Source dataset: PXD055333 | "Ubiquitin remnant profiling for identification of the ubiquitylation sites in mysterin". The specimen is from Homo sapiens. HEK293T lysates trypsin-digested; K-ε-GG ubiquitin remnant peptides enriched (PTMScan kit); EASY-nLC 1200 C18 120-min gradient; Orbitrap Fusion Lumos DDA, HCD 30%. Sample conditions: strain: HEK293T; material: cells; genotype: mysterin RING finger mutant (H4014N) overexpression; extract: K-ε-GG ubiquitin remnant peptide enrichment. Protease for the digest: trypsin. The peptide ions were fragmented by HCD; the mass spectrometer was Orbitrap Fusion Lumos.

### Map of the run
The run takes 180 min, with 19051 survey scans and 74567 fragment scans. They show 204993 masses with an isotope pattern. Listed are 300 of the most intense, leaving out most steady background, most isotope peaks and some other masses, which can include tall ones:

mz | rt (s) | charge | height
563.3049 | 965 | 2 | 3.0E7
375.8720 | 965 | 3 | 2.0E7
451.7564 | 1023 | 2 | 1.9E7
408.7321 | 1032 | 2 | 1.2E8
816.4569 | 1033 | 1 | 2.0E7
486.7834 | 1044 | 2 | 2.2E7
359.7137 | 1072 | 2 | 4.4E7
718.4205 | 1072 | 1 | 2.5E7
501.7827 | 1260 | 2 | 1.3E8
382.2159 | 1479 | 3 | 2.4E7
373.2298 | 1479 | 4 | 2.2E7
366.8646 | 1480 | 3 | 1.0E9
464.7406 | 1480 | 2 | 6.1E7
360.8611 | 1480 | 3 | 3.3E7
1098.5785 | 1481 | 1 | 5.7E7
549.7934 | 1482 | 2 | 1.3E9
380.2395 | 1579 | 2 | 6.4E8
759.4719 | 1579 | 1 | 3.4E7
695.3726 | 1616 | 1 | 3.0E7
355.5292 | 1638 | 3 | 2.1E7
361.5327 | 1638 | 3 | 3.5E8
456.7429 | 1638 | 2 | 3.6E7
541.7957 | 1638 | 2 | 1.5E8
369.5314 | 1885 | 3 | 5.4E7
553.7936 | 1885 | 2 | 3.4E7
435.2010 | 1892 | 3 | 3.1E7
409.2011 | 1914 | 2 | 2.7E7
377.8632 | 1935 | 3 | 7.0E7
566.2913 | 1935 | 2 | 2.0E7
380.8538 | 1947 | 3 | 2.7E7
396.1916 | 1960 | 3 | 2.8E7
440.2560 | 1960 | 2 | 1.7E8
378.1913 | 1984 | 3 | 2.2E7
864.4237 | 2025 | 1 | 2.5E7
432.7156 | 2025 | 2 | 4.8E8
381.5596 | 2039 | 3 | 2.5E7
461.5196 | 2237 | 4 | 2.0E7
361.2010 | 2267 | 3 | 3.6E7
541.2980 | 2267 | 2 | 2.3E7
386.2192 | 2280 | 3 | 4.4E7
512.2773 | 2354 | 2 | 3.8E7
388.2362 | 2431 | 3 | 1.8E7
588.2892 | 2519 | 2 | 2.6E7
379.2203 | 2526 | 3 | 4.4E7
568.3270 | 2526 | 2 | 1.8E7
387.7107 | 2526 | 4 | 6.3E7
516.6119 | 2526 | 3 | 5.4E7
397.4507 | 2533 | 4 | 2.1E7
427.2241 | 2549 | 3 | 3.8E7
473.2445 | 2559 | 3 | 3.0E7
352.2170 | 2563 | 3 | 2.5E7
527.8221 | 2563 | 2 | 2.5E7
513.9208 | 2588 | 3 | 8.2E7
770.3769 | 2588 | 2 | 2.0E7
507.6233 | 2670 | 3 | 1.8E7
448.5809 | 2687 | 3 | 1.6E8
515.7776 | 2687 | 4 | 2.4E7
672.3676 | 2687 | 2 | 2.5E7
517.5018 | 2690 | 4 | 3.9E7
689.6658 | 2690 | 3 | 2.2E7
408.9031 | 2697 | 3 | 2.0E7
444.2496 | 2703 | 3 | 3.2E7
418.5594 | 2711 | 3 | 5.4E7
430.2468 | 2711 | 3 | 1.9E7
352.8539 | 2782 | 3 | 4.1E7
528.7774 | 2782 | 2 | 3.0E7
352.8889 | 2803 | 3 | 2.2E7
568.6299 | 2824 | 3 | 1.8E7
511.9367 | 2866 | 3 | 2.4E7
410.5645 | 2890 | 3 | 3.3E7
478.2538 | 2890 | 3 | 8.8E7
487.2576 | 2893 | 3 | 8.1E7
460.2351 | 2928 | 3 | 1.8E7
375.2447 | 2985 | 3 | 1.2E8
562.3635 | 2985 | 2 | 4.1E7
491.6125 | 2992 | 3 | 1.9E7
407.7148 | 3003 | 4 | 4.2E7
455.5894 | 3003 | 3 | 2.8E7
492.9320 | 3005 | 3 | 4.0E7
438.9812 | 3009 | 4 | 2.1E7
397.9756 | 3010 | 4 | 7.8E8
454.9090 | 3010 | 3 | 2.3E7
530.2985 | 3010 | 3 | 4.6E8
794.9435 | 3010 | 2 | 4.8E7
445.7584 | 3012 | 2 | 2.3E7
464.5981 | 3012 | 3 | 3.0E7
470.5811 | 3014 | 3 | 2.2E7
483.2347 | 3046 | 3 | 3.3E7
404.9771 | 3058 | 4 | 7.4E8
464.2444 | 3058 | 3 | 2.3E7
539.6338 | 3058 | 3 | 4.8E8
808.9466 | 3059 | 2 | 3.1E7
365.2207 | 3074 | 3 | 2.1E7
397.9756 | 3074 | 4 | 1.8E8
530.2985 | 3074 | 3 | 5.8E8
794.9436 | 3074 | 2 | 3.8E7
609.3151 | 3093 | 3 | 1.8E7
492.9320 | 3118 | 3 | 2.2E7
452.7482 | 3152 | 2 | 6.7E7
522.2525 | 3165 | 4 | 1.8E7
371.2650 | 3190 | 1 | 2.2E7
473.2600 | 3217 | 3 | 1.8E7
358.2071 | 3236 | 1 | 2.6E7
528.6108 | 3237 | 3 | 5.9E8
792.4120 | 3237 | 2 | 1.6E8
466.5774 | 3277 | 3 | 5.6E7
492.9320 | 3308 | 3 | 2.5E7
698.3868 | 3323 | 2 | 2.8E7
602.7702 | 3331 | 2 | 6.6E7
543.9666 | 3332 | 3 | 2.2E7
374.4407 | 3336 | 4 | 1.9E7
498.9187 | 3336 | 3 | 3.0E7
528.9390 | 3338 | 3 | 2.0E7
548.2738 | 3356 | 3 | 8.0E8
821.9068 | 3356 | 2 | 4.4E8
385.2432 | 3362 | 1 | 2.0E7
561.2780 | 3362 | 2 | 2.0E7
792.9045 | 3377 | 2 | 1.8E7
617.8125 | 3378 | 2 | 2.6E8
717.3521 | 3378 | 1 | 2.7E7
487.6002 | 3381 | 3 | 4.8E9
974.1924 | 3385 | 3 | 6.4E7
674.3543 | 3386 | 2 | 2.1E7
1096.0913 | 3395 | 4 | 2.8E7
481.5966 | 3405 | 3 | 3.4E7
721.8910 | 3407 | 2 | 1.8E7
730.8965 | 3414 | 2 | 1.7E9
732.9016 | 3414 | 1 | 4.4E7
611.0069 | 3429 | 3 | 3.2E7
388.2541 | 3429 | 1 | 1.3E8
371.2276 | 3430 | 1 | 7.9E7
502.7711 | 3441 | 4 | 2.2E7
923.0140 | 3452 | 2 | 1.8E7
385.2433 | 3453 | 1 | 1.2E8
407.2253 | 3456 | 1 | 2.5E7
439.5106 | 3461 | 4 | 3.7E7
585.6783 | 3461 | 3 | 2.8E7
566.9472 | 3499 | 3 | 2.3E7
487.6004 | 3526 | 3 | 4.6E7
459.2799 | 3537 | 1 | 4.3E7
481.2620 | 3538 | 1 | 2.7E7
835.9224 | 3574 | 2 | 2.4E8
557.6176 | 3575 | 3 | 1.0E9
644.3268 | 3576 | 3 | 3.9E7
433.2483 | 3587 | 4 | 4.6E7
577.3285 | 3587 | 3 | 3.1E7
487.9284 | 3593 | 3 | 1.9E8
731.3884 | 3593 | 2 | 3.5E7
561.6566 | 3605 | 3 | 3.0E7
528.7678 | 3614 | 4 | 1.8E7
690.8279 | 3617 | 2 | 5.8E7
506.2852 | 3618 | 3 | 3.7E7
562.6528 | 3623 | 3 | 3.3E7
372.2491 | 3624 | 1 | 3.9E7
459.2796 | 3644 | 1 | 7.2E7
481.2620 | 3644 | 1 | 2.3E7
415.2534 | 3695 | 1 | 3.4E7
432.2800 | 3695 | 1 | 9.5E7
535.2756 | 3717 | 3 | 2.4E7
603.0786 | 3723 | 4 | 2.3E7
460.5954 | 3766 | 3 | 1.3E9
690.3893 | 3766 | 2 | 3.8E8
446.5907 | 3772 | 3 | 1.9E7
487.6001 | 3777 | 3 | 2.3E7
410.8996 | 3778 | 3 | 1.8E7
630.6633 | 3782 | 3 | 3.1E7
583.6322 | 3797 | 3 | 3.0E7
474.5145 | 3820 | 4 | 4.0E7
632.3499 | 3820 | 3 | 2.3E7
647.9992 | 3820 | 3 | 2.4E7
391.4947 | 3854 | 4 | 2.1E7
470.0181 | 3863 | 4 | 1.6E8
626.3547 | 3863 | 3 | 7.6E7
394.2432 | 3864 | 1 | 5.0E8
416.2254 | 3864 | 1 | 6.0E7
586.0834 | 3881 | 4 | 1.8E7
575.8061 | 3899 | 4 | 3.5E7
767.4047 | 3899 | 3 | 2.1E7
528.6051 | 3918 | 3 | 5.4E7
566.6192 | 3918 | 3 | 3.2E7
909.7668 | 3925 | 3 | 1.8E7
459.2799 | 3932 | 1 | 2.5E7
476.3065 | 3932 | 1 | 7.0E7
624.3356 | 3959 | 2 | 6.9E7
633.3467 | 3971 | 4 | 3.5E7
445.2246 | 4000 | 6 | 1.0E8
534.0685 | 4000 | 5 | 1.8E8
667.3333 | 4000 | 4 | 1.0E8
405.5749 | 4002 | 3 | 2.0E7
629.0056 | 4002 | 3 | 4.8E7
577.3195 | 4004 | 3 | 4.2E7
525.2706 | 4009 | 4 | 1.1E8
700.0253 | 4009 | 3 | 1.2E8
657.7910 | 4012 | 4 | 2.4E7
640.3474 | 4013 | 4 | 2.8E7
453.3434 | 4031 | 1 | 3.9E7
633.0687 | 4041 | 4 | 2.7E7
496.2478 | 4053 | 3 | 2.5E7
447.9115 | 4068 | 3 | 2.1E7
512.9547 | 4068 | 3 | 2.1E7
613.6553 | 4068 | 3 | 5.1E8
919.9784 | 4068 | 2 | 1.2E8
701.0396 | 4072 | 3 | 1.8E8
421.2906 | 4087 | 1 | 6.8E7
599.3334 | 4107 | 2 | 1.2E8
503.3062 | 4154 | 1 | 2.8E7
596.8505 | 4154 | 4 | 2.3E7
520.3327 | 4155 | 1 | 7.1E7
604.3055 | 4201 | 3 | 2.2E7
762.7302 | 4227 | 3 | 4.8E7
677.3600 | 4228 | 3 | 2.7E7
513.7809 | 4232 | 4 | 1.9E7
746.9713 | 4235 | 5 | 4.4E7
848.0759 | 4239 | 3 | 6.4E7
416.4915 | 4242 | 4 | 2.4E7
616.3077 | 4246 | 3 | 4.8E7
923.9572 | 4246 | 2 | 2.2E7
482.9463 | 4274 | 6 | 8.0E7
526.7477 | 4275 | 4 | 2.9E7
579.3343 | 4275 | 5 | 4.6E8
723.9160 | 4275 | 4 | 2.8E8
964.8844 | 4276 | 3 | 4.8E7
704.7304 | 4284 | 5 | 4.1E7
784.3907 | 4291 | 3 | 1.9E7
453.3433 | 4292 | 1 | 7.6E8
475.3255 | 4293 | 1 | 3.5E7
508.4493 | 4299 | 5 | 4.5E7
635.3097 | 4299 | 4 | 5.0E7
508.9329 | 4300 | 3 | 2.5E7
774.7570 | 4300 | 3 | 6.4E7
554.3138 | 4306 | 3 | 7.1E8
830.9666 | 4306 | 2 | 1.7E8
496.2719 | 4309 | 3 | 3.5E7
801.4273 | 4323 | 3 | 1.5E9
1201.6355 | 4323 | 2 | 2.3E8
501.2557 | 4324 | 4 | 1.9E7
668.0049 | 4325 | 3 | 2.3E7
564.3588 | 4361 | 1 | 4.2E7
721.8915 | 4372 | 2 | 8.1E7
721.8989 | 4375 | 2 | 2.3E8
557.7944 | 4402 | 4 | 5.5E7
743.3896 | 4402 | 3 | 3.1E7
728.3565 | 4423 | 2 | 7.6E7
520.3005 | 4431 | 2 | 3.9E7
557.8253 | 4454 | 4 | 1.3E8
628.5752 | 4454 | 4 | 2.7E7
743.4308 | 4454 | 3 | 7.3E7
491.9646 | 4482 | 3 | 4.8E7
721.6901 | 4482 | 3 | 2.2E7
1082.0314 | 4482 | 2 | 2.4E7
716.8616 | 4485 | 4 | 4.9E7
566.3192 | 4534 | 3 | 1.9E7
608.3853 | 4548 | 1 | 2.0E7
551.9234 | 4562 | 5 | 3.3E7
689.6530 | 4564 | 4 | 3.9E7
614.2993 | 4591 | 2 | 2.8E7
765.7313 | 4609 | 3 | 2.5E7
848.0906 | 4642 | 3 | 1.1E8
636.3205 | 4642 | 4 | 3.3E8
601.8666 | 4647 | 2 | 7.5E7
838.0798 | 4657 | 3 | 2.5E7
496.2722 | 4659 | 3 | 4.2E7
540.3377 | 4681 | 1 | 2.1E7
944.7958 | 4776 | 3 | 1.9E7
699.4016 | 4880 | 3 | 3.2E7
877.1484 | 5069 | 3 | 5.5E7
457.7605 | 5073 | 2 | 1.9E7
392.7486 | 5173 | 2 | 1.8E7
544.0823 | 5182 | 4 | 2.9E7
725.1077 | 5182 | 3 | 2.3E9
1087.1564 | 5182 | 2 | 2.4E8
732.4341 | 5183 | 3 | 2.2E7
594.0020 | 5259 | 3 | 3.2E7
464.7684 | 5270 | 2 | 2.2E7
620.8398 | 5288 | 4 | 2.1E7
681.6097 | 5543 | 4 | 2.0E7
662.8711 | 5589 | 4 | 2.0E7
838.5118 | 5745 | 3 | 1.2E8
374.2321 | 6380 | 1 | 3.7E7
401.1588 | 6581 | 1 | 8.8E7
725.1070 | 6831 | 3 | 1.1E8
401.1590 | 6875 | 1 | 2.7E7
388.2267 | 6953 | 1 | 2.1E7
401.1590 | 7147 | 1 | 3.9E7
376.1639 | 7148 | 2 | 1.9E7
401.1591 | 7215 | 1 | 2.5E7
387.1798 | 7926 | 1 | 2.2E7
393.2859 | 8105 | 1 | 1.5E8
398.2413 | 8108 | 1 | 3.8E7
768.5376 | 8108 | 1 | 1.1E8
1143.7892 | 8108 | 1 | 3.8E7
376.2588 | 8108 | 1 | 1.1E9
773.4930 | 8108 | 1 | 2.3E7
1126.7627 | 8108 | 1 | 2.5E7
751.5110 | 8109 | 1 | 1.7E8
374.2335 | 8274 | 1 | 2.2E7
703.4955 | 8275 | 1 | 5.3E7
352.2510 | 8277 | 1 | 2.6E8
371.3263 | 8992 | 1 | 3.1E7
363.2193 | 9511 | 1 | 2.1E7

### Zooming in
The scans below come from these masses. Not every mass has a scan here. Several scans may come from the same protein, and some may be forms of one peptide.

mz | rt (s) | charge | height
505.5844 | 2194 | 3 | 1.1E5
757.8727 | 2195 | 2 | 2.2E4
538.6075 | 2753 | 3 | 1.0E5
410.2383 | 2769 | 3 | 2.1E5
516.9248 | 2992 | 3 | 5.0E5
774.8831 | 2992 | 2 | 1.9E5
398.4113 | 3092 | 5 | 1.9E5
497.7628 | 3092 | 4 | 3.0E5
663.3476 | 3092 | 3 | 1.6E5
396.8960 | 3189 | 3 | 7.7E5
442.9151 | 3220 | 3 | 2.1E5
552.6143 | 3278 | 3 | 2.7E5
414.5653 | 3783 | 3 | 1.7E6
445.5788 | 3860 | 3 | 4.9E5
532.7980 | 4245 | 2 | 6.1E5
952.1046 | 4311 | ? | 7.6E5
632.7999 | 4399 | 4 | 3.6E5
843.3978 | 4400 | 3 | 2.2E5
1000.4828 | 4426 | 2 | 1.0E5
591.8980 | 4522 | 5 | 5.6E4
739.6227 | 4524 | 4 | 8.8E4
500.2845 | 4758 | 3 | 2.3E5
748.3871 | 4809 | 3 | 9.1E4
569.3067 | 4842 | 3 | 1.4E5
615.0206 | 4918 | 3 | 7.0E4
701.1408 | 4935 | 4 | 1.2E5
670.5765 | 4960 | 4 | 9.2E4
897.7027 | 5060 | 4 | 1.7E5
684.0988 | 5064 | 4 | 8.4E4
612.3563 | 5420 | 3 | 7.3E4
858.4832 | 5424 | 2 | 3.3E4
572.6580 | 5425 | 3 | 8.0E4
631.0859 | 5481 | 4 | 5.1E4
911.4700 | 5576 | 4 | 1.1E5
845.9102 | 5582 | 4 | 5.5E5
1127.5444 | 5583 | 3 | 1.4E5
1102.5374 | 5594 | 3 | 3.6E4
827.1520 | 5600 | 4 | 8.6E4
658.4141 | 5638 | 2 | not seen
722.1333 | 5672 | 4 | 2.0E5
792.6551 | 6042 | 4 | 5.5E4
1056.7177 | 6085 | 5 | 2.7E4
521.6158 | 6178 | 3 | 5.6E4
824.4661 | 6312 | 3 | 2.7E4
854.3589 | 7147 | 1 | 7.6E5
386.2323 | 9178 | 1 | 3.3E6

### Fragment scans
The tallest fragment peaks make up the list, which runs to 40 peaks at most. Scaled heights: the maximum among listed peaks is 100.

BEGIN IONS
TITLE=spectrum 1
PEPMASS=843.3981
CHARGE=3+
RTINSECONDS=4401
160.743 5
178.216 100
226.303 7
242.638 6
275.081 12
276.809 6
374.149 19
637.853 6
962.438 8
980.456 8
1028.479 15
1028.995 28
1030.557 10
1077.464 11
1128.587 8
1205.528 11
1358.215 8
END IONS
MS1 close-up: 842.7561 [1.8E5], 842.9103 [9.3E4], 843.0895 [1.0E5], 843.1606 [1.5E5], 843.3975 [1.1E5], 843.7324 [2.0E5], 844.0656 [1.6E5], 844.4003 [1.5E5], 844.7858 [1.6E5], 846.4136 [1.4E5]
Fragment assignments: y(7) 962.438, y(8) 1077.464, y(9) 1205.528, y(15)(2+) 1028.479, b(2) 275.081, b(3) 374.149
Rank 1: C[Carbamidomethyl]NVVPHFNK[GG]IQDFNDTFYR
Assignment confidence: fairly confident
From: NEDD8-activating enzyme E1 catalytic subunit (UBA3, Q8TBC4)

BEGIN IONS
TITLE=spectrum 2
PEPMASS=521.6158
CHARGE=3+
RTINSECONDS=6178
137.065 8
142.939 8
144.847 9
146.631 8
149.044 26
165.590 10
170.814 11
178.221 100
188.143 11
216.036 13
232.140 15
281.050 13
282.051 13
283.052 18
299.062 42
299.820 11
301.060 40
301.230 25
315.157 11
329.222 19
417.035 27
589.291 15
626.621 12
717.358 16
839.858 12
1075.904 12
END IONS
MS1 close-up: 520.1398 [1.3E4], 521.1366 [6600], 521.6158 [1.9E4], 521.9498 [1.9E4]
Fragment assignments: no assignments
Rank 1: not identified

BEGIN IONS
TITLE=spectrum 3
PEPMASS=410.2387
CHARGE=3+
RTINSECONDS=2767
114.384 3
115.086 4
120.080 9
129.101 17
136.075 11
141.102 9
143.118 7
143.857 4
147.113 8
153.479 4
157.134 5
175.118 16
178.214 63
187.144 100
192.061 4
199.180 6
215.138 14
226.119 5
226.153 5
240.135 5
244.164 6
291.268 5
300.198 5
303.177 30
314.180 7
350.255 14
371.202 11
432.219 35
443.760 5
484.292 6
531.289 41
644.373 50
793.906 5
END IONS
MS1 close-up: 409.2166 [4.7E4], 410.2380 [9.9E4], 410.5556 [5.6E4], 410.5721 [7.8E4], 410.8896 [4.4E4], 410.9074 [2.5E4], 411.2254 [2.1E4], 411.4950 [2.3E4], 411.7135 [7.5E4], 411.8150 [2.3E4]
Fragment assignments: y(1) 175.118, y(2) 303.177, y(3) 432.219, y(4) 531.289, y(5) 644.373, y(6)(2+) 443.760, b(2) 215.138, y(5)-NH3(2+) 314.180, a(2) 187.144, int(AGK[GG]) 371.202
Rank 1: TLAGK[GG]LVEQR
Assignment confidence: confident
From: Elongator complex protein 1 (ELP1, O95163)

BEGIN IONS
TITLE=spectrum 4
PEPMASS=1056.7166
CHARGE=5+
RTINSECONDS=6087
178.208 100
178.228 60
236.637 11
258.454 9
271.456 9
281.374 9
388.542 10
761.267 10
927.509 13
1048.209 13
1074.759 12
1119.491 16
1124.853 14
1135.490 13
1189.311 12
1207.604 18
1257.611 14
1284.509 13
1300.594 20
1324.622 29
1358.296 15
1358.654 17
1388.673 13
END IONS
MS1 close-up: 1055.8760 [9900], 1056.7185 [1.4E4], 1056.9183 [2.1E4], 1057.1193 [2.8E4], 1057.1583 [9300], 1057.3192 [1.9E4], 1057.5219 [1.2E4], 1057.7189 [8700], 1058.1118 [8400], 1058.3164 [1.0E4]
Fragment assignments: no assignments
Rank 1: no confident match

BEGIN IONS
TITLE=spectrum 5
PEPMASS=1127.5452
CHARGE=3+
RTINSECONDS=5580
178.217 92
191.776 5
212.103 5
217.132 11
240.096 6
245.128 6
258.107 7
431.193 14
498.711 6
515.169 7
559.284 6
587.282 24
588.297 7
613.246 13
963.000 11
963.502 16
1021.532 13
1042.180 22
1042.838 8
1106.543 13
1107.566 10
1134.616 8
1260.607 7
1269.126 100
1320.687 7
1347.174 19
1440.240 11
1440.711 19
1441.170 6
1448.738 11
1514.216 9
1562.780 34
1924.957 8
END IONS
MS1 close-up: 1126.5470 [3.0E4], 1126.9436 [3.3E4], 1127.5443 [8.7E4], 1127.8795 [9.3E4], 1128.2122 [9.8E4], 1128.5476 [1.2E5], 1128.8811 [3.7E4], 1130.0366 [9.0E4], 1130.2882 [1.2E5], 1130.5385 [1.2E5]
Fragment assignments: y(7) 1021.532, y(8) 1134.616, y(9) 1320.687, y(10) 1448.738, y(14) 1924.957, y(14)(2+) 963.000, y(17)(2+) 1106.543, y(20)(2+) 1269.126, y(22)(2+) 1347.174, b(2) 258.107, y(20)-NH3(2+) 1260.607, b(2)-H2O 240.096, int(PFGE) 431.193, int(PFGEGV) 587.282, int(PLDGDD) 613.246, y(14)(2+)+i 963.502
Rank 1: EQPFGEGVPLDGDDPEHIQWIFQK[GG]SLER
Assignment confidence: fairly confident
From: NEDD8-activating enzyme E1 catalytic subunit (UBA3, Q8TBC4)

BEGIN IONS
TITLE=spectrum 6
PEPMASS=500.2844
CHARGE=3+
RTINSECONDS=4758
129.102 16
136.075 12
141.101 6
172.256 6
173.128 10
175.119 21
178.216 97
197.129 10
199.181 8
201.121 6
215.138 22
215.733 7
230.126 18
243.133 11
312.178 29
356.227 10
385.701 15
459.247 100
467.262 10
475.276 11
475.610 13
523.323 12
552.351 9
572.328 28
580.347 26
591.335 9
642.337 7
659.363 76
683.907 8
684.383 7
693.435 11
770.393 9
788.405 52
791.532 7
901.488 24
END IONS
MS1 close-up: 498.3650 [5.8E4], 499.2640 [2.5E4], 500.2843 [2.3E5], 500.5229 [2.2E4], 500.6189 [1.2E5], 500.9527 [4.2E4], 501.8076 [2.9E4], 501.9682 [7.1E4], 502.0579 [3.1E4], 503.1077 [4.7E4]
Fragment assignments: y(1) 175.119, y(2) 312.178, y(3) 459.247, y(3)(2+) 230.126, y(4) 572.328, y(5) 659.363, y(6) 788.405, y(7) 901.488, b(2) 243.133, b(5)(2+) 356.227, y(5)-NH3 642.337, y(6)-H2O 770.393, y(6)-H2O(2+) 385.701, b(3)-H2O 467.262, b(4)-H2O 580.347, b(5)-H2O 693.435, a(2) 215.138
Rank 1: ELK[GG]LLESIFHR
Assignment confidence: confident
From: Ubiquitin-conjugating enzyme E2 Q1 (UBE2Q1, Q7Z7E8)

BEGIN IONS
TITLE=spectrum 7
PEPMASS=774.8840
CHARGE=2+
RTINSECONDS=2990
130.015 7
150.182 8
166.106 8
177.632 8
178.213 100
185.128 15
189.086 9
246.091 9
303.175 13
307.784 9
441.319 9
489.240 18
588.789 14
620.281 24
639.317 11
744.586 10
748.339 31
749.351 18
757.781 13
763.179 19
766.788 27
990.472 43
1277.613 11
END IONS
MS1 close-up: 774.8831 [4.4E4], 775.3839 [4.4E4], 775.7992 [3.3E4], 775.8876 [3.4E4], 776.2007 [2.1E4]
Fragment assignments: y(2) 303.175, y(4) 489.240, y(5) 620.281, y(6) 748.339, y(7) 990.472, y(8)(2+) 588.789, y(9) 1277.613, y(9)(2+) 639.317, b(2) 185.128, int(ST) 189.086
Rank 1: ALSTWK[GG]QMGEQR
Assignment confidence: confident
From: Purine nucleoside phosphorylase (PNP, P00491)

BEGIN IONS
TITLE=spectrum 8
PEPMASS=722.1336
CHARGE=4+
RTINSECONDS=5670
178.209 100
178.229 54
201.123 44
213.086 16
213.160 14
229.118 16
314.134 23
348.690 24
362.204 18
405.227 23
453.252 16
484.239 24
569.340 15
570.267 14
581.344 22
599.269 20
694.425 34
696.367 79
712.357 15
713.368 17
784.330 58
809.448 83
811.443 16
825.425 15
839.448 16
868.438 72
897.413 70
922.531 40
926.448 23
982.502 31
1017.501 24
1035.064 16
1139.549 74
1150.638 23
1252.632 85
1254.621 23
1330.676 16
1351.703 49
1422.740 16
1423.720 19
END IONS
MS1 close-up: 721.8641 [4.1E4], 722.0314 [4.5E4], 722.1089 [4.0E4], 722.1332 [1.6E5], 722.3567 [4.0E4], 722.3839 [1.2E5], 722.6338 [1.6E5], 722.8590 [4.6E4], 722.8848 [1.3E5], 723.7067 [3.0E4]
Fragment assignments: y(4) 362.204, y(7) 784.330, y(8) 897.413, y(9) 1139.549, y(10) 1252.632, y(11) 1351.703, y(12) 1422.740, y(15)(2+) 868.438, y(17)(2+) 982.502, b(2) 229.118, b(6) 696.367, b(6)(2+) 348.690, b(7) 809.448, b(7)(2+) 405.227, b(8) 922.531, b(10) 1150.638, a(2) 201.123, int(DP) 213.086, int(VL) 213.160, int(PDT) 314.134, int(PDTAV) 484.239
Rank 1: DIKPQNLLLDPDTAVLK[GG]LC[Carbamidomethyl]DFGSAK
Assignment confidence: confident
From: Glycogen synthase kinase-3 beta (GSK3B, P49841)

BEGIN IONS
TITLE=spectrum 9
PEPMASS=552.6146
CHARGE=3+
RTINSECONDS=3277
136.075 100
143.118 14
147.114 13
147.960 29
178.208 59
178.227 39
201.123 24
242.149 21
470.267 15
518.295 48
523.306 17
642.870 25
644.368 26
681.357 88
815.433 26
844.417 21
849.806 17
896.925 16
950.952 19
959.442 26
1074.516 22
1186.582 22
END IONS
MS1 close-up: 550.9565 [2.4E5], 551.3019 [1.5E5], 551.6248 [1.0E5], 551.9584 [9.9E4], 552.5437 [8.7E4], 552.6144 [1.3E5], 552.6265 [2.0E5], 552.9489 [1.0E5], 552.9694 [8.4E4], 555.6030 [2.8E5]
Fragment assignments: y(1) 147.114, y(3) 518.295, y(4) 681.357, y(5) 844.417, y(6) 959.442, y(8) 1186.582, b(2) 242.149, b(4) 470.267, imm Y 136.075
Rank 1: LQEVLNDYYK[GG]EK
Assignment confidence: confident
From: Protein LTV1 homolog (LTV1, Q96GA3)

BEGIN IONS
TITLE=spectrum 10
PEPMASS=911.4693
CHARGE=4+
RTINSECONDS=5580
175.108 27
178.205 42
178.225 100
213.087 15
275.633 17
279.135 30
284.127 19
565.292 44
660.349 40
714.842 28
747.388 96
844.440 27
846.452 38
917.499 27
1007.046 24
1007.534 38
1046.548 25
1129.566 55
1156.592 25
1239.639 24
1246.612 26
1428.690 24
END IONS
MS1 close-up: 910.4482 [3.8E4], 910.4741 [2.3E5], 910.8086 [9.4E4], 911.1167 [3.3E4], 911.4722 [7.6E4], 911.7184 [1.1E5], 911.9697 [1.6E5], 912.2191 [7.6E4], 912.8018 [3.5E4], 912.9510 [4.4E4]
Fragment assignments: y(6) 660.349, y(7) 747.388, y(8) 846.452, y(9) 917.499, y(11) 1129.566, y(11)(2+) 565.292, y(14) 1428.690, y(14)(2+) 714.842, b(17)-NH3(2+) 1007.046, a(2) 175.108, int(DP) 213.087
Rank 1: TTPELEIVLQK[GG]VHELQGNAPSDPDAVSAEEALK
Assignment confidence: tentative
From: Elongator complex protein 1 (ELP1, O95163), if the peptide is right

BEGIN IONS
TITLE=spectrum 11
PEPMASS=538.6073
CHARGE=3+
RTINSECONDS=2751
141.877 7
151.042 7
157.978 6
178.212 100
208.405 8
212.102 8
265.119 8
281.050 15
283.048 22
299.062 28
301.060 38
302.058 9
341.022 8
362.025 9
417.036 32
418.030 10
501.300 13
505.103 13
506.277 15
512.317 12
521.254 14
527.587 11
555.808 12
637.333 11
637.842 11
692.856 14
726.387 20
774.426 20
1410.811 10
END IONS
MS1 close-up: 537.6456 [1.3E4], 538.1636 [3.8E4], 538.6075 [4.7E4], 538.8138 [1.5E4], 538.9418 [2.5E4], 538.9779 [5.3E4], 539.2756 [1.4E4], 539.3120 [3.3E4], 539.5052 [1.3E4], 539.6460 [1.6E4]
Fragment assignments: y(5) 726.387, y(7)(2+) 506.277, y(8)(2+) 555.808, y(9)(2+) 637.333, b(2) 212.102, y(10)-H2O(2+) 692.856
Rank 1: NPEYVWVHEK[GG]AK
Assignment confidence: leaning
Other candidates: NPEYVWVHEKAK[GG] [doubtful]
From: Probable ATP-dependent RNA helicase DDX10 (DDX10, Q13206)

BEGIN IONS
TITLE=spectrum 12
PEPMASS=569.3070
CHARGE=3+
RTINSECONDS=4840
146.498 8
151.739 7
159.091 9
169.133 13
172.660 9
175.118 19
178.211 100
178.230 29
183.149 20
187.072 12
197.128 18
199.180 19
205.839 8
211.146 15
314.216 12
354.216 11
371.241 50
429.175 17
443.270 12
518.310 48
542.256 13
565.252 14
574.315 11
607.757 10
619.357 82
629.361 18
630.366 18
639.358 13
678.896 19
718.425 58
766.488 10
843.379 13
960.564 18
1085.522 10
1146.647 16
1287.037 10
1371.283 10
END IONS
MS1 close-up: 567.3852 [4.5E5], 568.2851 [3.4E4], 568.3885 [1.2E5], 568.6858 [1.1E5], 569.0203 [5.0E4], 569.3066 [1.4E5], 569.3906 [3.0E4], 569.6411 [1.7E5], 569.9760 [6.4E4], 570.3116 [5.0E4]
Fragment assignments: y(1) 175.118, y(3) 371.241, y(4) 518.310, y(5) 619.357, y(6) 718.425, y(7) 960.564, y(8) 1146.647, y(9)(2+) 630.366, y(10)(2+) 678.896, b(2) 187.072, y(3)-NH3 354.216, b(4)-H2O 429.175, int(PV-CO) 169.133, int(PL-CO) 183.149, int(PV) 197.128, int(PL) 211.146, int(PLWK[GG]) 639.358, imm W 159.091
Rank 1: EGYPLWK[GG]VTFPVR
Assignment confidence: confident
From: Purine nucleoside phosphorylase (PNP, P00491)

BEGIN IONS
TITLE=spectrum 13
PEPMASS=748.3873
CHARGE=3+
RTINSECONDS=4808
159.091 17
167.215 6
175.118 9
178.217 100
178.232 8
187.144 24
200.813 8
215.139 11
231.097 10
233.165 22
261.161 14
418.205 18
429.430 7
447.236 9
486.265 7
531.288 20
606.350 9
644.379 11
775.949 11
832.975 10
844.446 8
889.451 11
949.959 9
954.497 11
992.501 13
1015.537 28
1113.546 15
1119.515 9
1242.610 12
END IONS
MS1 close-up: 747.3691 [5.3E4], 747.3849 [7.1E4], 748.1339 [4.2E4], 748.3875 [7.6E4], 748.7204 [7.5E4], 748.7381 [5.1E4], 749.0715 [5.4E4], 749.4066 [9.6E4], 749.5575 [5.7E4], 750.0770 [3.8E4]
Fragment assignments: y(1) 175.118, y(4) 418.205, y(5) 531.288, y(6) 644.379, y(8) 844.446, y(11) 1113.546, y(12) 1242.610, b(2) 261.161, b(3) 447.236, a(2) 233.165, imm W 159.091
Rank 1: FLWLK[GG]AQEGPDAEIIGGER
Assignment confidence: confident
From: Nucleolar pre-ribosomal-associated protein 1 (URB1, O60287)

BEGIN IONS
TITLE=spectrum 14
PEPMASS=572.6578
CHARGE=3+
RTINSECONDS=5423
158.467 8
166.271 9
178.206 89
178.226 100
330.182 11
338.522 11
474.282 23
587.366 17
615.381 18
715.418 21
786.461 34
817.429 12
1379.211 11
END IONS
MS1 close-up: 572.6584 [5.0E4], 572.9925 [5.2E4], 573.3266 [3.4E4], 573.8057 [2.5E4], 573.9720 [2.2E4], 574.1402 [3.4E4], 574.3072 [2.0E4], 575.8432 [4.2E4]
Fragment assignments: y(3) 474.282, y(4) 587.366, y(5) 715.418, y(6) 786.461
Rank 1: LK[GG]WTSSIAQLLWR
Assignment confidence: fairly confident
From: Rho guanine nucleotide exchange factor 40 (ARHGEF40, Q8TER5)

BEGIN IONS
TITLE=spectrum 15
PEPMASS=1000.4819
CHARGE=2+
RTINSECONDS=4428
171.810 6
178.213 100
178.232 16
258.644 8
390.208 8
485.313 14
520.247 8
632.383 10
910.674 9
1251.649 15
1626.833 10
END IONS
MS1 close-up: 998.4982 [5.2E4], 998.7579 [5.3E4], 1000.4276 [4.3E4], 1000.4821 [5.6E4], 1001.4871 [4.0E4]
Fragment assignments: y(4) 485.313, y(5) 632.383, y(9) 1251.649
Rank 1: EMNPNYTEFK[GG]FPQIK
Assignment confidence: tentative
From: Glycogen synthase kinase-3 beta (GSK3B, P49841) (or a close relative), if the peptide is right

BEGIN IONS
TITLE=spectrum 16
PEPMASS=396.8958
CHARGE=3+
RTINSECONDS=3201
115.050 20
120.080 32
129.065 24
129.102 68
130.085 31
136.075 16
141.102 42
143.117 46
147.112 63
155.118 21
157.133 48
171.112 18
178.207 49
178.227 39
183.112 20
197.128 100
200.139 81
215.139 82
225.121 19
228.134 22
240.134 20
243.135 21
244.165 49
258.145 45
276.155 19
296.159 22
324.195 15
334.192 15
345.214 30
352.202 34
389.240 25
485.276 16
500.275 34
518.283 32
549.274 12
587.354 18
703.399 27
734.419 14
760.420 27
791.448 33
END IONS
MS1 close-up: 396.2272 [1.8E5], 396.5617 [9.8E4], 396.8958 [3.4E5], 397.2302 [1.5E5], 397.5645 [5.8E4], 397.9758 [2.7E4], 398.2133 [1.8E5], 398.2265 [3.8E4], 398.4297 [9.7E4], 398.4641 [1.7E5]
Fragment assignments: y(1) 147.112, y(2) 244.165, y(3) 345.214, y(4) 587.354, y(5) 734.419, y(6) 791.448, b(2) 228.134, y(1)-H2O 129.102, y(1)-NH3 130.085, a(2) 200.139, imm F 120.080
Rank 1: NIGLGFK[GG]TPK
Assignment confidence: confident
From: Small ribosomal subunit protein uS17 (RPS11, P62280)

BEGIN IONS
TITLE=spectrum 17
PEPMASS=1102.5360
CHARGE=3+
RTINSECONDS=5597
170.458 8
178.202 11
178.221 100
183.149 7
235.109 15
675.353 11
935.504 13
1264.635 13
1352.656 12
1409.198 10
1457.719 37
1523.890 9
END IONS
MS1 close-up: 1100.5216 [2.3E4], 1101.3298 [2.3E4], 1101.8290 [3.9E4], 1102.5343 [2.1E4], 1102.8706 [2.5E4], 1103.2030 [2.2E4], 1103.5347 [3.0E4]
Fragment assignments: y(6) 675.353, y(8) 935.504, y(22)(2+) 1352.656, y(23)(2+) 1409.198, y(24)(2+) 1457.719, a(2) 235.109
Rank 1: DFEPILEQQIHQDDFGESK[GG]FITVGWGR
Assignment confidence: tentative
From: Elongator complex protein 1 (ELP1, O95163), if the peptide is right

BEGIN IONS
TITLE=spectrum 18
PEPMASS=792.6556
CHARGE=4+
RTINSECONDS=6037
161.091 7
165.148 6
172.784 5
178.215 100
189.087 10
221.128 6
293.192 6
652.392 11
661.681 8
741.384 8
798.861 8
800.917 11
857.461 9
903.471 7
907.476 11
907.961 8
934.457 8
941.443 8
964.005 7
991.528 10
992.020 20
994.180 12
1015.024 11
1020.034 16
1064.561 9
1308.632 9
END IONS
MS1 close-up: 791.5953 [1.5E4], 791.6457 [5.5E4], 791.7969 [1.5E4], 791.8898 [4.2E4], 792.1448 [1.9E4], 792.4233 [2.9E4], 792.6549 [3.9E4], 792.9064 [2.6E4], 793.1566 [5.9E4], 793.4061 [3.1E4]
Fragment assignments: y(5) 652.392, y(15)(2+) 907.476, y(17)(2+) 991.528, y(18)(2+) 1020.034, y(23)(3+) 903.471, b(2) 189.087, a(2) 161.091
Rank 1: STPSSK[GG]LEGQGPATLYQEVDEAIHQLVR
Assignment confidence: tentative
From: Rho guanine nucleotide exchange factor 40 (ARHGEF40, Q8TER5), if the peptide is right

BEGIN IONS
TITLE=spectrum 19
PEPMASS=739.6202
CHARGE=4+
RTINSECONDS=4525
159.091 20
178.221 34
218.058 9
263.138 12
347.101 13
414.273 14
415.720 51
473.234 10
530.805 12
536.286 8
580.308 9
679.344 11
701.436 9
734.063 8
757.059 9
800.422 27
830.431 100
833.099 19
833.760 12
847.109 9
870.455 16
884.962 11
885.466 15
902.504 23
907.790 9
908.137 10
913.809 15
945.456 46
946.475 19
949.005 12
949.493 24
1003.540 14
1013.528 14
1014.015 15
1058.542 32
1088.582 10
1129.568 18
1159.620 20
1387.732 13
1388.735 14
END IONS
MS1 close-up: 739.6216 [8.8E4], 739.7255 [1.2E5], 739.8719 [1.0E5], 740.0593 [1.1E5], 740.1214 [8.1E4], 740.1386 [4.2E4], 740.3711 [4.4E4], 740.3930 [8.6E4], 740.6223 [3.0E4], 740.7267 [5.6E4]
Fragment assignments: y(8) 949.493, y(11)(2+) 679.344, y(15)(2+) 884.962, y(16)(2+) 949.005, y(17)(2+) 1013.528, y(21)(3+) 870.455, b(2) 218.058, b(3) 347.101, b(15)(2+) 946.475, y(15)(2+)+i 885.466
Rank 1: GC[Carbamidomethyl]EIDLK[GG]EQGQLLHRDPFTVIC[Carbamidomethyl]GR
Assignment confidence: fairly confident
From: Rho guanine nucleotide exchange factor 40 (ARHGEF40, Q8TER5)

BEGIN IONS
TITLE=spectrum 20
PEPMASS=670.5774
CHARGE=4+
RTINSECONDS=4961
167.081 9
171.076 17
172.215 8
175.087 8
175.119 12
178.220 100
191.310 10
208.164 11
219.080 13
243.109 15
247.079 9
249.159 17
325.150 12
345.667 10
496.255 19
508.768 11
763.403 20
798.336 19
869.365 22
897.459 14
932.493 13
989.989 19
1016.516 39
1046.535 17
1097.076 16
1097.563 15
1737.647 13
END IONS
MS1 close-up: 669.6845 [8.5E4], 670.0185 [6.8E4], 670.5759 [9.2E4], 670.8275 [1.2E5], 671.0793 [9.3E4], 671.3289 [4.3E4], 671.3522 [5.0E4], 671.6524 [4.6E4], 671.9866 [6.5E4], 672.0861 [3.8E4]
Fragment assignments: y(1) 175.119, y(4) 496.255, y(8) 1016.516, y(8)(2+) 508.768, y(14)(2+) 932.493, y(15)(2+) 989.989, y(16)(2+) 1046.535, b(2) 247.079, b(7)-H2O 798.336, a(2) 219.080
Rank 1: DMNQVLDAYENK[GG]KPFYLYTGR
Assignment confidence: tentative
Other candidates: DMNQVLDAYENKK[GG]PFYLYTGR [tentative]
From: Tryptophan--tRNA ligase, cytoplasmic (WARS1, P23381)

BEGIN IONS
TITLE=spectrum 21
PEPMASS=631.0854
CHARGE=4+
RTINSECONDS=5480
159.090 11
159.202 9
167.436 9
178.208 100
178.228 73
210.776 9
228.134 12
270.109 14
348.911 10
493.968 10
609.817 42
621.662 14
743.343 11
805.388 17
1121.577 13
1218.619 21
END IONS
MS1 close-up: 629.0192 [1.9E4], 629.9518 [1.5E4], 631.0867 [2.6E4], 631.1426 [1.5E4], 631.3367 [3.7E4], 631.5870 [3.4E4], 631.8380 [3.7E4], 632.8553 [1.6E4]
Fragment assignments: y(8) 1121.577, y(9) 1218.619, y(9)(2+) 609.817, b(2) 228.134, int(DPG) 270.109, imm W 159.090
Rank 1: LNALLHALNEVDPGDWQK[GG]FVK
Assignment confidence: tentative
Other candidates: LNALLHALNEVDPGDWQKFVK[GG] [doubtful]
From: Nucleolar pre-ribosomal-associated protein 1 (URB1, O60287), if the peptide is right

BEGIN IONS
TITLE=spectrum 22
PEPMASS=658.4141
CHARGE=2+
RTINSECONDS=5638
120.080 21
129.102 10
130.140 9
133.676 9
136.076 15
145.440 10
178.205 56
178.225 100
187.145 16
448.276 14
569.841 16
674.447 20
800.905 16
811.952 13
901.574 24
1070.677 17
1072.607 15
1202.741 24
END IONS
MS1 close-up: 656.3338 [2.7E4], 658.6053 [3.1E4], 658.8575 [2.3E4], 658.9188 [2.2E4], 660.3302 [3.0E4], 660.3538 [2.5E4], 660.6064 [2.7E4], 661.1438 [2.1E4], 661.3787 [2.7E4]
Fragment assignments: y(4) 448.276, y(6) 674.447, y(8) 901.574, y(11) 1202.741, y(1)-H2O 129.102
Rank 1: ISTINILLSTLK
Assignment confidence: fairly confident
From: Nucleolar pre-ribosomal-associated protein 1 (URB1, O60287)

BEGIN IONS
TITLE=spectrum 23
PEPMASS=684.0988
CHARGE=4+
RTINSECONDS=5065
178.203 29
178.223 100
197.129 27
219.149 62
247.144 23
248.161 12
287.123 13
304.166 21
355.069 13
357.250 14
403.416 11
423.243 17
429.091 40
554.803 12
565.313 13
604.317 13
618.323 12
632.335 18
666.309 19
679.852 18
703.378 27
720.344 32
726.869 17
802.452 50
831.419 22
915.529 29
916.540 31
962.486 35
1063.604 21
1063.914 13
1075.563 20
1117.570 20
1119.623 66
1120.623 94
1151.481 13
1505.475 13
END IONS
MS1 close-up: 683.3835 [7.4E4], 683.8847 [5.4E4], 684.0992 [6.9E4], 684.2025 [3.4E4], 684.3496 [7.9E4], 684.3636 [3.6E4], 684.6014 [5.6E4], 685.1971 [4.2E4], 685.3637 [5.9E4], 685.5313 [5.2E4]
Fragment assignments: y(2) 248.161, y(6) 720.344, y(7) 962.486, y(8) 1075.563, y(11)(2+) 726.869, y(20)(3+) 831.419, b(10)-NH3 1117.570, b(11)-H2O(2+) 632.335, parent-NH3(4+) 679.852
Rank 1: QIDSVNHINLFFTELK[GG]EEDVTK
Assignment confidence: fairly confident
From: Elongator complex protein 1 (ELP1, O95163)
Apparently also in the isolation window: FVGFIVVSC[Carbamidomethyl]PLK [z=2] - b(2) 247.144, b(3) 304.166, y(3) 357.250, y(5) 604.317, y(7) 802.452, y(10) 1119.623

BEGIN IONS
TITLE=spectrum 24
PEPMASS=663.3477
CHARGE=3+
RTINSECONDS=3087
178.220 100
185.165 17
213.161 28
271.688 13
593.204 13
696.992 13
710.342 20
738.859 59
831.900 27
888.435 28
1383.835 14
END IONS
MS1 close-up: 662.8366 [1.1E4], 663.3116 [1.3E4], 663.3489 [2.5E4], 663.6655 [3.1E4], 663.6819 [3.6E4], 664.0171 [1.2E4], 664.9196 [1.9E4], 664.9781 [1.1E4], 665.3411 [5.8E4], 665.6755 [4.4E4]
Fragment assignments: y(11)(2+) 710.342, y(12)(2+) 738.859, y(13)(2+) 831.900, y(14)(2+) 888.435, b(2) 213.161, a(2) 185.165
Rank 1: VLLWGPAAVEHHK[GG]TC[Carbamidomethyl]R
Assignment confidence: fairly confident
From: Nucleolar pre-ribosomal-associated protein 1 (URB1, O60287)

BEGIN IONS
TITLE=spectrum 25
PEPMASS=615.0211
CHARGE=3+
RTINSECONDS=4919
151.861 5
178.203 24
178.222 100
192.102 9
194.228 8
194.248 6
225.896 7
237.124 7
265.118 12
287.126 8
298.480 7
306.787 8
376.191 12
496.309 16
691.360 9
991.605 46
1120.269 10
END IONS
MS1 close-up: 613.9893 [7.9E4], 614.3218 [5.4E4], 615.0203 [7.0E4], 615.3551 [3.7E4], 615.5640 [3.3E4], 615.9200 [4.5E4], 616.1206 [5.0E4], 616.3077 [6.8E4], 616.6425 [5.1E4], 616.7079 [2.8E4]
Fragment assignments: y(8) 991.605, y(8)(2+) 496.309, b(2) 265.118, b(11)-H2O(2+) 691.360, a(2) 237.124
Rank 1: YTLDFLVPAK[GG]HLLAK
Assignment confidence: tentative
Other candidates: YTLDFLVPAKHLLAK[GG] [doubtful]
From: Rho guanine nucleotide exchange factor 40 (ARHGEF40, Q8TER5), if the peptide is right

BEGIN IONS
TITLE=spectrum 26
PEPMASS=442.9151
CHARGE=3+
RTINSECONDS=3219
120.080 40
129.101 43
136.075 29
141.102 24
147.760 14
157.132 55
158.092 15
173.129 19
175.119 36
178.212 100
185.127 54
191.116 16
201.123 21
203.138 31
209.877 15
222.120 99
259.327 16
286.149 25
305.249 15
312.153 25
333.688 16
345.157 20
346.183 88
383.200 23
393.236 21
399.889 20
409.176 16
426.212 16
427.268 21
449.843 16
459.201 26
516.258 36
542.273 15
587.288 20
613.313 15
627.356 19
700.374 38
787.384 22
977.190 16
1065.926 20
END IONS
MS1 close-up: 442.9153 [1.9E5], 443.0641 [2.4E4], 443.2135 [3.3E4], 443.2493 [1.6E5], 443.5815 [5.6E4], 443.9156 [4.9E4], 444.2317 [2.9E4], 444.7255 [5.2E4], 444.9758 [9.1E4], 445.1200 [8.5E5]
Fragment assignments: y(1) 175.119, y(4) 346.183, y(5)(2+) 222.120, y(7) 627.356, y(8) 787.384, b(2) 185.127, b(5) 700.374, y(1)-NH3 158.092, y(5)-NH3 426.212, a(2) 157.132, int(C[Carbamidomethyl]LA) 345.157, int(LK[GG]C[Carbamidomethyl]) 516.258
Rank 1: LALK[GG]C[Carbamidomethyl]LAPGGGR
Assignment confidence: confident
From: Rho guanine nucleotide exchange factor 40 (ARHGEF40, Q8TER5)

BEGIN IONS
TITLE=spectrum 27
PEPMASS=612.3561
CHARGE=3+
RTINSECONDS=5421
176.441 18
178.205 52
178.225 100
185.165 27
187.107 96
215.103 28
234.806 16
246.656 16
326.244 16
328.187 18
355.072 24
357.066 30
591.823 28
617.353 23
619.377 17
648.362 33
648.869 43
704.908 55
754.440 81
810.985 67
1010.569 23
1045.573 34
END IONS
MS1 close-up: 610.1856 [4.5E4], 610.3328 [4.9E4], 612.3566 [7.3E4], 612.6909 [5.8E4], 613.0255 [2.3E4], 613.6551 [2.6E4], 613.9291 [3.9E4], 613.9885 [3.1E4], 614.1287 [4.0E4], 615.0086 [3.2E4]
Fragment assignments: y(5) 617.353, y(7) 1045.573, y(8)(2+) 591.823, y(9)(2+) 648.362, y(10)(2+) 704.908, y(11)(2+) 754.440, y(12)(2+) 810.985, b(2) 215.103, b(3) 328.187, a(2) 187.107, int(LVL) 326.244, y(9)(2+)+i 648.869
Rank 1: DVLVLLHK[GG]WSLIER
Assignment confidence: confident
From: Nucleolar pre-ribosomal-associated protein 1 (URB1, O60287)

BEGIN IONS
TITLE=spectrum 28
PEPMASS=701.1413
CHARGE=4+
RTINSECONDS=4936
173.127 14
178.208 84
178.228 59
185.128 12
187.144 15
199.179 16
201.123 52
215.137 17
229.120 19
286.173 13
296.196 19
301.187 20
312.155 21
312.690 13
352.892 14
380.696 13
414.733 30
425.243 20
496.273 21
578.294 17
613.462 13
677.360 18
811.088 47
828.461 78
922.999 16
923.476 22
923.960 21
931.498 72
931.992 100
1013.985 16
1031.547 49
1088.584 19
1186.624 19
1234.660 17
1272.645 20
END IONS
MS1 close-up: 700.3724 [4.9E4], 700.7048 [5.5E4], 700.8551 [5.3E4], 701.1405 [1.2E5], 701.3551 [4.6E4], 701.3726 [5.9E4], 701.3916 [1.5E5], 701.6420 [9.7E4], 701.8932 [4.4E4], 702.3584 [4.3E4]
Fragment assignments: y(3) 301.187, y(7) 828.461, y(7)(2+) 414.733, y(16)(2+) 931.498, y(18)(2+) 1031.547, b(2) 229.120, b(3)-H2O 312.155, b(4)-H2O 425.243, b(5)-H2O 496.273, a(2) 201.123, int(PETHL) 578.294, int(PETHLV) 677.360
Rank 1: EVTLALLSLPETHLVTQQPTK[GG]SPGK
Assignment confidence: tentative
From: Nucleolar pre-ribosomal-associated protein 1 (URB1, O60287), if the peptide is right

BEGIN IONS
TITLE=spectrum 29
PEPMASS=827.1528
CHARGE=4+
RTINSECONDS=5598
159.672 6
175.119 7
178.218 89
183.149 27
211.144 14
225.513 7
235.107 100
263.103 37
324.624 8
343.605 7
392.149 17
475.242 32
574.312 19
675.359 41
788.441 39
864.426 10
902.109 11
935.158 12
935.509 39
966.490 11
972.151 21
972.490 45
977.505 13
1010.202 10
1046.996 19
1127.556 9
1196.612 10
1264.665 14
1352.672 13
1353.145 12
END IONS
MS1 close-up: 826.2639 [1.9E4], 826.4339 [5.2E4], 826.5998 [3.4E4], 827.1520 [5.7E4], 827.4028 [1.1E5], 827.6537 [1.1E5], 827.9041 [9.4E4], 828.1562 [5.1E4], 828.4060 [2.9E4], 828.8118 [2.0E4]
Fragment assignments: y(1) 175.119, y(4) 475.242, y(5) 574.312, y(6) 675.359, y(7) 788.441, y(8) 935.509, y(17)(2+) 1046.996, y(22)(2+) 1352.672, y(22)(3+) 902.109, y(24)(3+) 972.151, b(2) 263.103, b(3) 392.149, a(2) 235.107, int(PI-CO) 183.149, int(PI) 211.144, y(24)(3+)+i 972.490
Rank 1: DFEPILEQQIHQDDFGESK[GG]FITVGWGR
Assignment confidence: fairly confident
From: Elongator complex protein 1 (ELP1, O95163)

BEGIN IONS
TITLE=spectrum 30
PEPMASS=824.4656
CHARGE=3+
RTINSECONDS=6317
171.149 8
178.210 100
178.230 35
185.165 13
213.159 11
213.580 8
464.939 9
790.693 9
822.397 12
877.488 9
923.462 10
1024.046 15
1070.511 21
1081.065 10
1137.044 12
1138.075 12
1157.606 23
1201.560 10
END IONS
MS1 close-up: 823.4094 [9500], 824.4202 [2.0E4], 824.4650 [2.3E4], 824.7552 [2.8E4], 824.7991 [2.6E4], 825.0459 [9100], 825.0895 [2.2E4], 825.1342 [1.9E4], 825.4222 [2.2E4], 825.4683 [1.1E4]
Fragment assignments: y(8) 877.488, y(19)(2+) 1024.046, b(2) 213.159, a(2) 185.165
Rank 1: VLVIGAGGLGC[Carbamidomethyl]ELLK[GG]NLALSGFR
Assignment confidence: tentative
From: NEDD8-activating enzyme E1 catalytic subunit (UBA3, Q8TBC4), if the peptide is right

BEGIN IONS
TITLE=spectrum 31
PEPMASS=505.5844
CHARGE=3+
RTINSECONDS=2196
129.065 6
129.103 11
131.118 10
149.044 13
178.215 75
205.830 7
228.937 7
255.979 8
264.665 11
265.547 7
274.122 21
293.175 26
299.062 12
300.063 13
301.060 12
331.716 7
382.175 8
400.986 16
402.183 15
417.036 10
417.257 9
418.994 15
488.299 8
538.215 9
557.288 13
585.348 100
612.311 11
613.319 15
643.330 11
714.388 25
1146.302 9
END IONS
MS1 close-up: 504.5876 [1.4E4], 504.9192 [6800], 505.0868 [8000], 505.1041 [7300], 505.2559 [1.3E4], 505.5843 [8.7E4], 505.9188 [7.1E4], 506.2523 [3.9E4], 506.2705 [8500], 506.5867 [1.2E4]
Fragment assignments: y(2) 417.257, y(3) 488.299, y(4) 585.348, y(4)(2+) 293.175, y(5) 714.388, y(9)(2+) 557.288, b(2) 274.122, b(3) 402.183, y(10)-H2O(2+) 612.311
Rank 1: LC[Carbamidomethyl]QPSSQEPAK[GG]R
Assignment confidence: confident
From: Nucleolar pre-ribosomal-associated protein 1 (URB1, O60287)

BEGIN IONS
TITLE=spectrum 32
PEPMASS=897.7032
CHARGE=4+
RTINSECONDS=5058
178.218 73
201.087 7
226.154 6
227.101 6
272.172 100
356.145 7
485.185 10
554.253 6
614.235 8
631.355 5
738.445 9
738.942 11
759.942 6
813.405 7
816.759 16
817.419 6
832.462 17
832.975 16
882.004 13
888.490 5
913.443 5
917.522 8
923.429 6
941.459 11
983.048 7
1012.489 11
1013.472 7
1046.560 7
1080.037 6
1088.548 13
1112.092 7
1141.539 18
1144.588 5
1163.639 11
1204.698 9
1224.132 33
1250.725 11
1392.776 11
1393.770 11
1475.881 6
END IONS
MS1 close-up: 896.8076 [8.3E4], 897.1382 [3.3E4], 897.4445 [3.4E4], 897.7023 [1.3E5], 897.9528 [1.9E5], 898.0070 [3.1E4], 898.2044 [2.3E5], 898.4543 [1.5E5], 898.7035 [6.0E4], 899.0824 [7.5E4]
Fragment assignments: y(2) 272.172, y(10) 1250.725, y(12) 1475.881, y(12)(2+) 738.445, y(14)(2+) 832.462, y(15)(2+) 882.004, y(16)(2+) 917.522, y(18)(2+) 1046.560, y(21)(2+) 1224.132, b(7) 813.405, b(9) 941.459, b(10) 1012.489, b(11) 1141.539, b(5)-NH3 554.253, int(AE) 201.087, int(PK) 226.154, int(EP) 227.101, int(EPE) 356.145, int(EPEE) 485.185, int(PEEEE) 614.235, y(12)(2+)+i 738.942
Rank 1: QAIEELEGAAEPEEEEAVGMPKPLQK[GG]VLADPR
Assignment confidence: fairly confident
Other candidates: QAIEELEGAAEPEEEEAVGMPK[GG]PLQKVLADPR [doubtful]
From: Rho guanine nucleotide exchange factor 40 (ARHGEF40, Q8TER5)

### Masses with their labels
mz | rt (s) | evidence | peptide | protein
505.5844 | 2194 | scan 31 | LC[Carbamidomethyl]QPSSQEPAK[GG]R | URB1
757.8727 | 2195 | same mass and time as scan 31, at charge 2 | LC[Carbamidomethyl]QPSSQEPAK[GG]R | URB1
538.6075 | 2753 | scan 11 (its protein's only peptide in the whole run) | NPEYVWVHEK[GG]AK (site uncertain) | DDX10 (rests on one peptide)
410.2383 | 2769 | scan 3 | TLAGK[GG]LVEQR | ELP1
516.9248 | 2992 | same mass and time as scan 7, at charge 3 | ALSTWK[GG]QMGEQR | PNP
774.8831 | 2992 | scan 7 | ALSTWK[GG]QMGEQR | PNP
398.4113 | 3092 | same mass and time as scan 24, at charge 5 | VLLWGPAAVEHHK[GG]TC[Carbamidomethyl]R | URB1
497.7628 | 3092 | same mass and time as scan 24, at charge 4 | VLLWGPAAVEHHK[GG]TC[Carbamidomethyl]R | URB1
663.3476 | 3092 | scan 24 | VLLWGPAAVEHHK[GG]TC[Carbamidomethyl]R | URB1
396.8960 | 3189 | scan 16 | NIGLGFK[GG]TPK | RPS11
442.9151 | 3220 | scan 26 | LALK[GG]C[Carbamidomethyl]LAPGGGR | ARHGEF40
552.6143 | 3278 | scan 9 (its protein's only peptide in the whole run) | LQEVLNDYYK[GG]EK | LTV1 (rests on one peptide)
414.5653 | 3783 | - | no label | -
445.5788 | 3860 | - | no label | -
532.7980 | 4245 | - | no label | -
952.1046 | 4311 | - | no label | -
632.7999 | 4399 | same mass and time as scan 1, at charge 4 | C[Carbamidomethyl]NVVPHFNK[GG]IQDFNDTFYR | UBA3
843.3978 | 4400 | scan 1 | C[Carbamidomethyl]NVVPHFNK[GG]IQDFNDTFYR | UBA3
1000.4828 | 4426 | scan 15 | EMNPNYTEFK[GG]FPQIK (uncertain) | GSK3B (or a close relative), if the peptide is right
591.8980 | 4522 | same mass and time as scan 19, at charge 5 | GC[Carbamidomethyl]EIDLK[GG]EQGQLLHRDPFTVIC[Carbamidomethyl]GR | ARHGEF40
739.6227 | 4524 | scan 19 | GC[Carbamidomethyl]EIDLK[GG]EQGQLLHRDPFTVIC[Carbamidomethyl]GR | ARHGEF40
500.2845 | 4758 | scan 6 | ELK[GG]LLESIFHR | UBE2Q1
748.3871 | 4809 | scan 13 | FLWLK[GG]AQEGPDAEIIGGER | URB1
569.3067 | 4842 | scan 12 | EGYPLWK[GG]VTFPVR | PNP
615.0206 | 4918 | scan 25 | YTLDFLVPAK[GG]HLLAK (uncertain) | ARHGEF40, if the peptide is right
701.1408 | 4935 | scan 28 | EVTLALLSLPETHLVTQQPTK[GG]SPGK (uncertain) | URB1, if the peptide is right
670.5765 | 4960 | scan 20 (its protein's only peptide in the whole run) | DMNQVLDAYENK[GG]KPFYLYTGR (site uncertain) | WARS1 (rests on one peptide)
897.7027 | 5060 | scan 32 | QAIEELEGAAEPEEEEAVGMPKPLQK[GG]VLADPR (site uncertain) | ARHGEF40
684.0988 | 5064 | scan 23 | QIDSVNHINLFFTELK[GG]EEDVTK | ELP1
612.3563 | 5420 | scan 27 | DVLVLLHK[GG]WSLIER | URB1
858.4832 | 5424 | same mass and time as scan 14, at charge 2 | LK[GG]WTSSIAQLLWR | ARHGEF40
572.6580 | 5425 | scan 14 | LK[GG]WTSSIAQLLWR | ARHGEF40
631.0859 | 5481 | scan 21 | LNALLHALNEVDPGDWQK[GG]FVK (uncertain) | URB1, if the peptide is right
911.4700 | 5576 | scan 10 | TTPELEIVLQK[GG]VHELQGNAPSDPDAVSAEEALK (uncertain) | ELP1, if the peptide is right
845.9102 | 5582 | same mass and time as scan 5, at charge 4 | EQPFGEGVPLDGDDPEHIQWIFQK[GG]SLER | UBA3
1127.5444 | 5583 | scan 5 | EQPFGEGVPLDGDDPEHIQWIFQK[GG]SLER | UBA3
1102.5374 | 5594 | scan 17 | DFEPILEQQIHQDDFGESK[GG]FITVGWGR (uncertain) | ELP1, if the peptide is right
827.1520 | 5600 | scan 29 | DFEPILEQQIHQDDFGESK[GG]FITVGWGR | ELP1
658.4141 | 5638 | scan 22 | ISTINILLSTLK | URB1
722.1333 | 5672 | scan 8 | DIKPQNLLLDPDTAVLK[GG]LC[Carbamidomethyl]DFGSAK | GSK3B
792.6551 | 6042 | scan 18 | STPSSK[GG]LEGQGPATLYQEVDEAIHQLVR (uncertain) | ARHGEF40, if the peptide is right
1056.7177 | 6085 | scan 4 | no label | -
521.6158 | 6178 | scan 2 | no label | -
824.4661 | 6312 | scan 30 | VLVIGAGGLGC[Carbamidomethyl]ELLK[GG]NLALSGFR (uncertain) | UBA3, if the peptide is right
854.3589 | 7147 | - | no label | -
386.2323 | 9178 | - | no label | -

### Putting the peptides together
- Scans 1 and 5: 2 peptides of NEDD8-activating enzyme E1 catalytic subunit (UBA3, Q8TBC4). These scans cover residues 139-157 and 261-288 of its 463 residues. Scan 30 may belong here too.
- Scans 3, 23 and 29: 3 peptides of Elongator complex protein 1 (ELP1, O95163). These scans cover residues 139-165, 773-794 and 1051-1060 of its 1332 residues. Scans 10 and 17 may belong here too.
- Scans 7 and 12: 2 peptides of Purine nucleoside phosphorylase (PNP, P00491). These scans cover residues 89-101 and 174-185 of its 289 residues.
- Scans 13, 22, 24, 27 and 31: 5 peptides of Nucleolar pre-ribosomal-associated protein 1 (URB1, O60287). These scans cover residues 237-248, 617-635, 1563-1578, 1899-1910 and 1977-1990 of its 2271 residues. Scans 21 and 28 may belong here too.
- Scans 14, 19, 26 and 32: 4 peptides of Rho guanine nucleotide exchange factor 40 (ARHGEF40, Q8TER5). These scans cover residues 119-130, 696-727, 1261-1284 and 1361-1373 of its 1519 residues. Scans 18 and 25 may belong here too.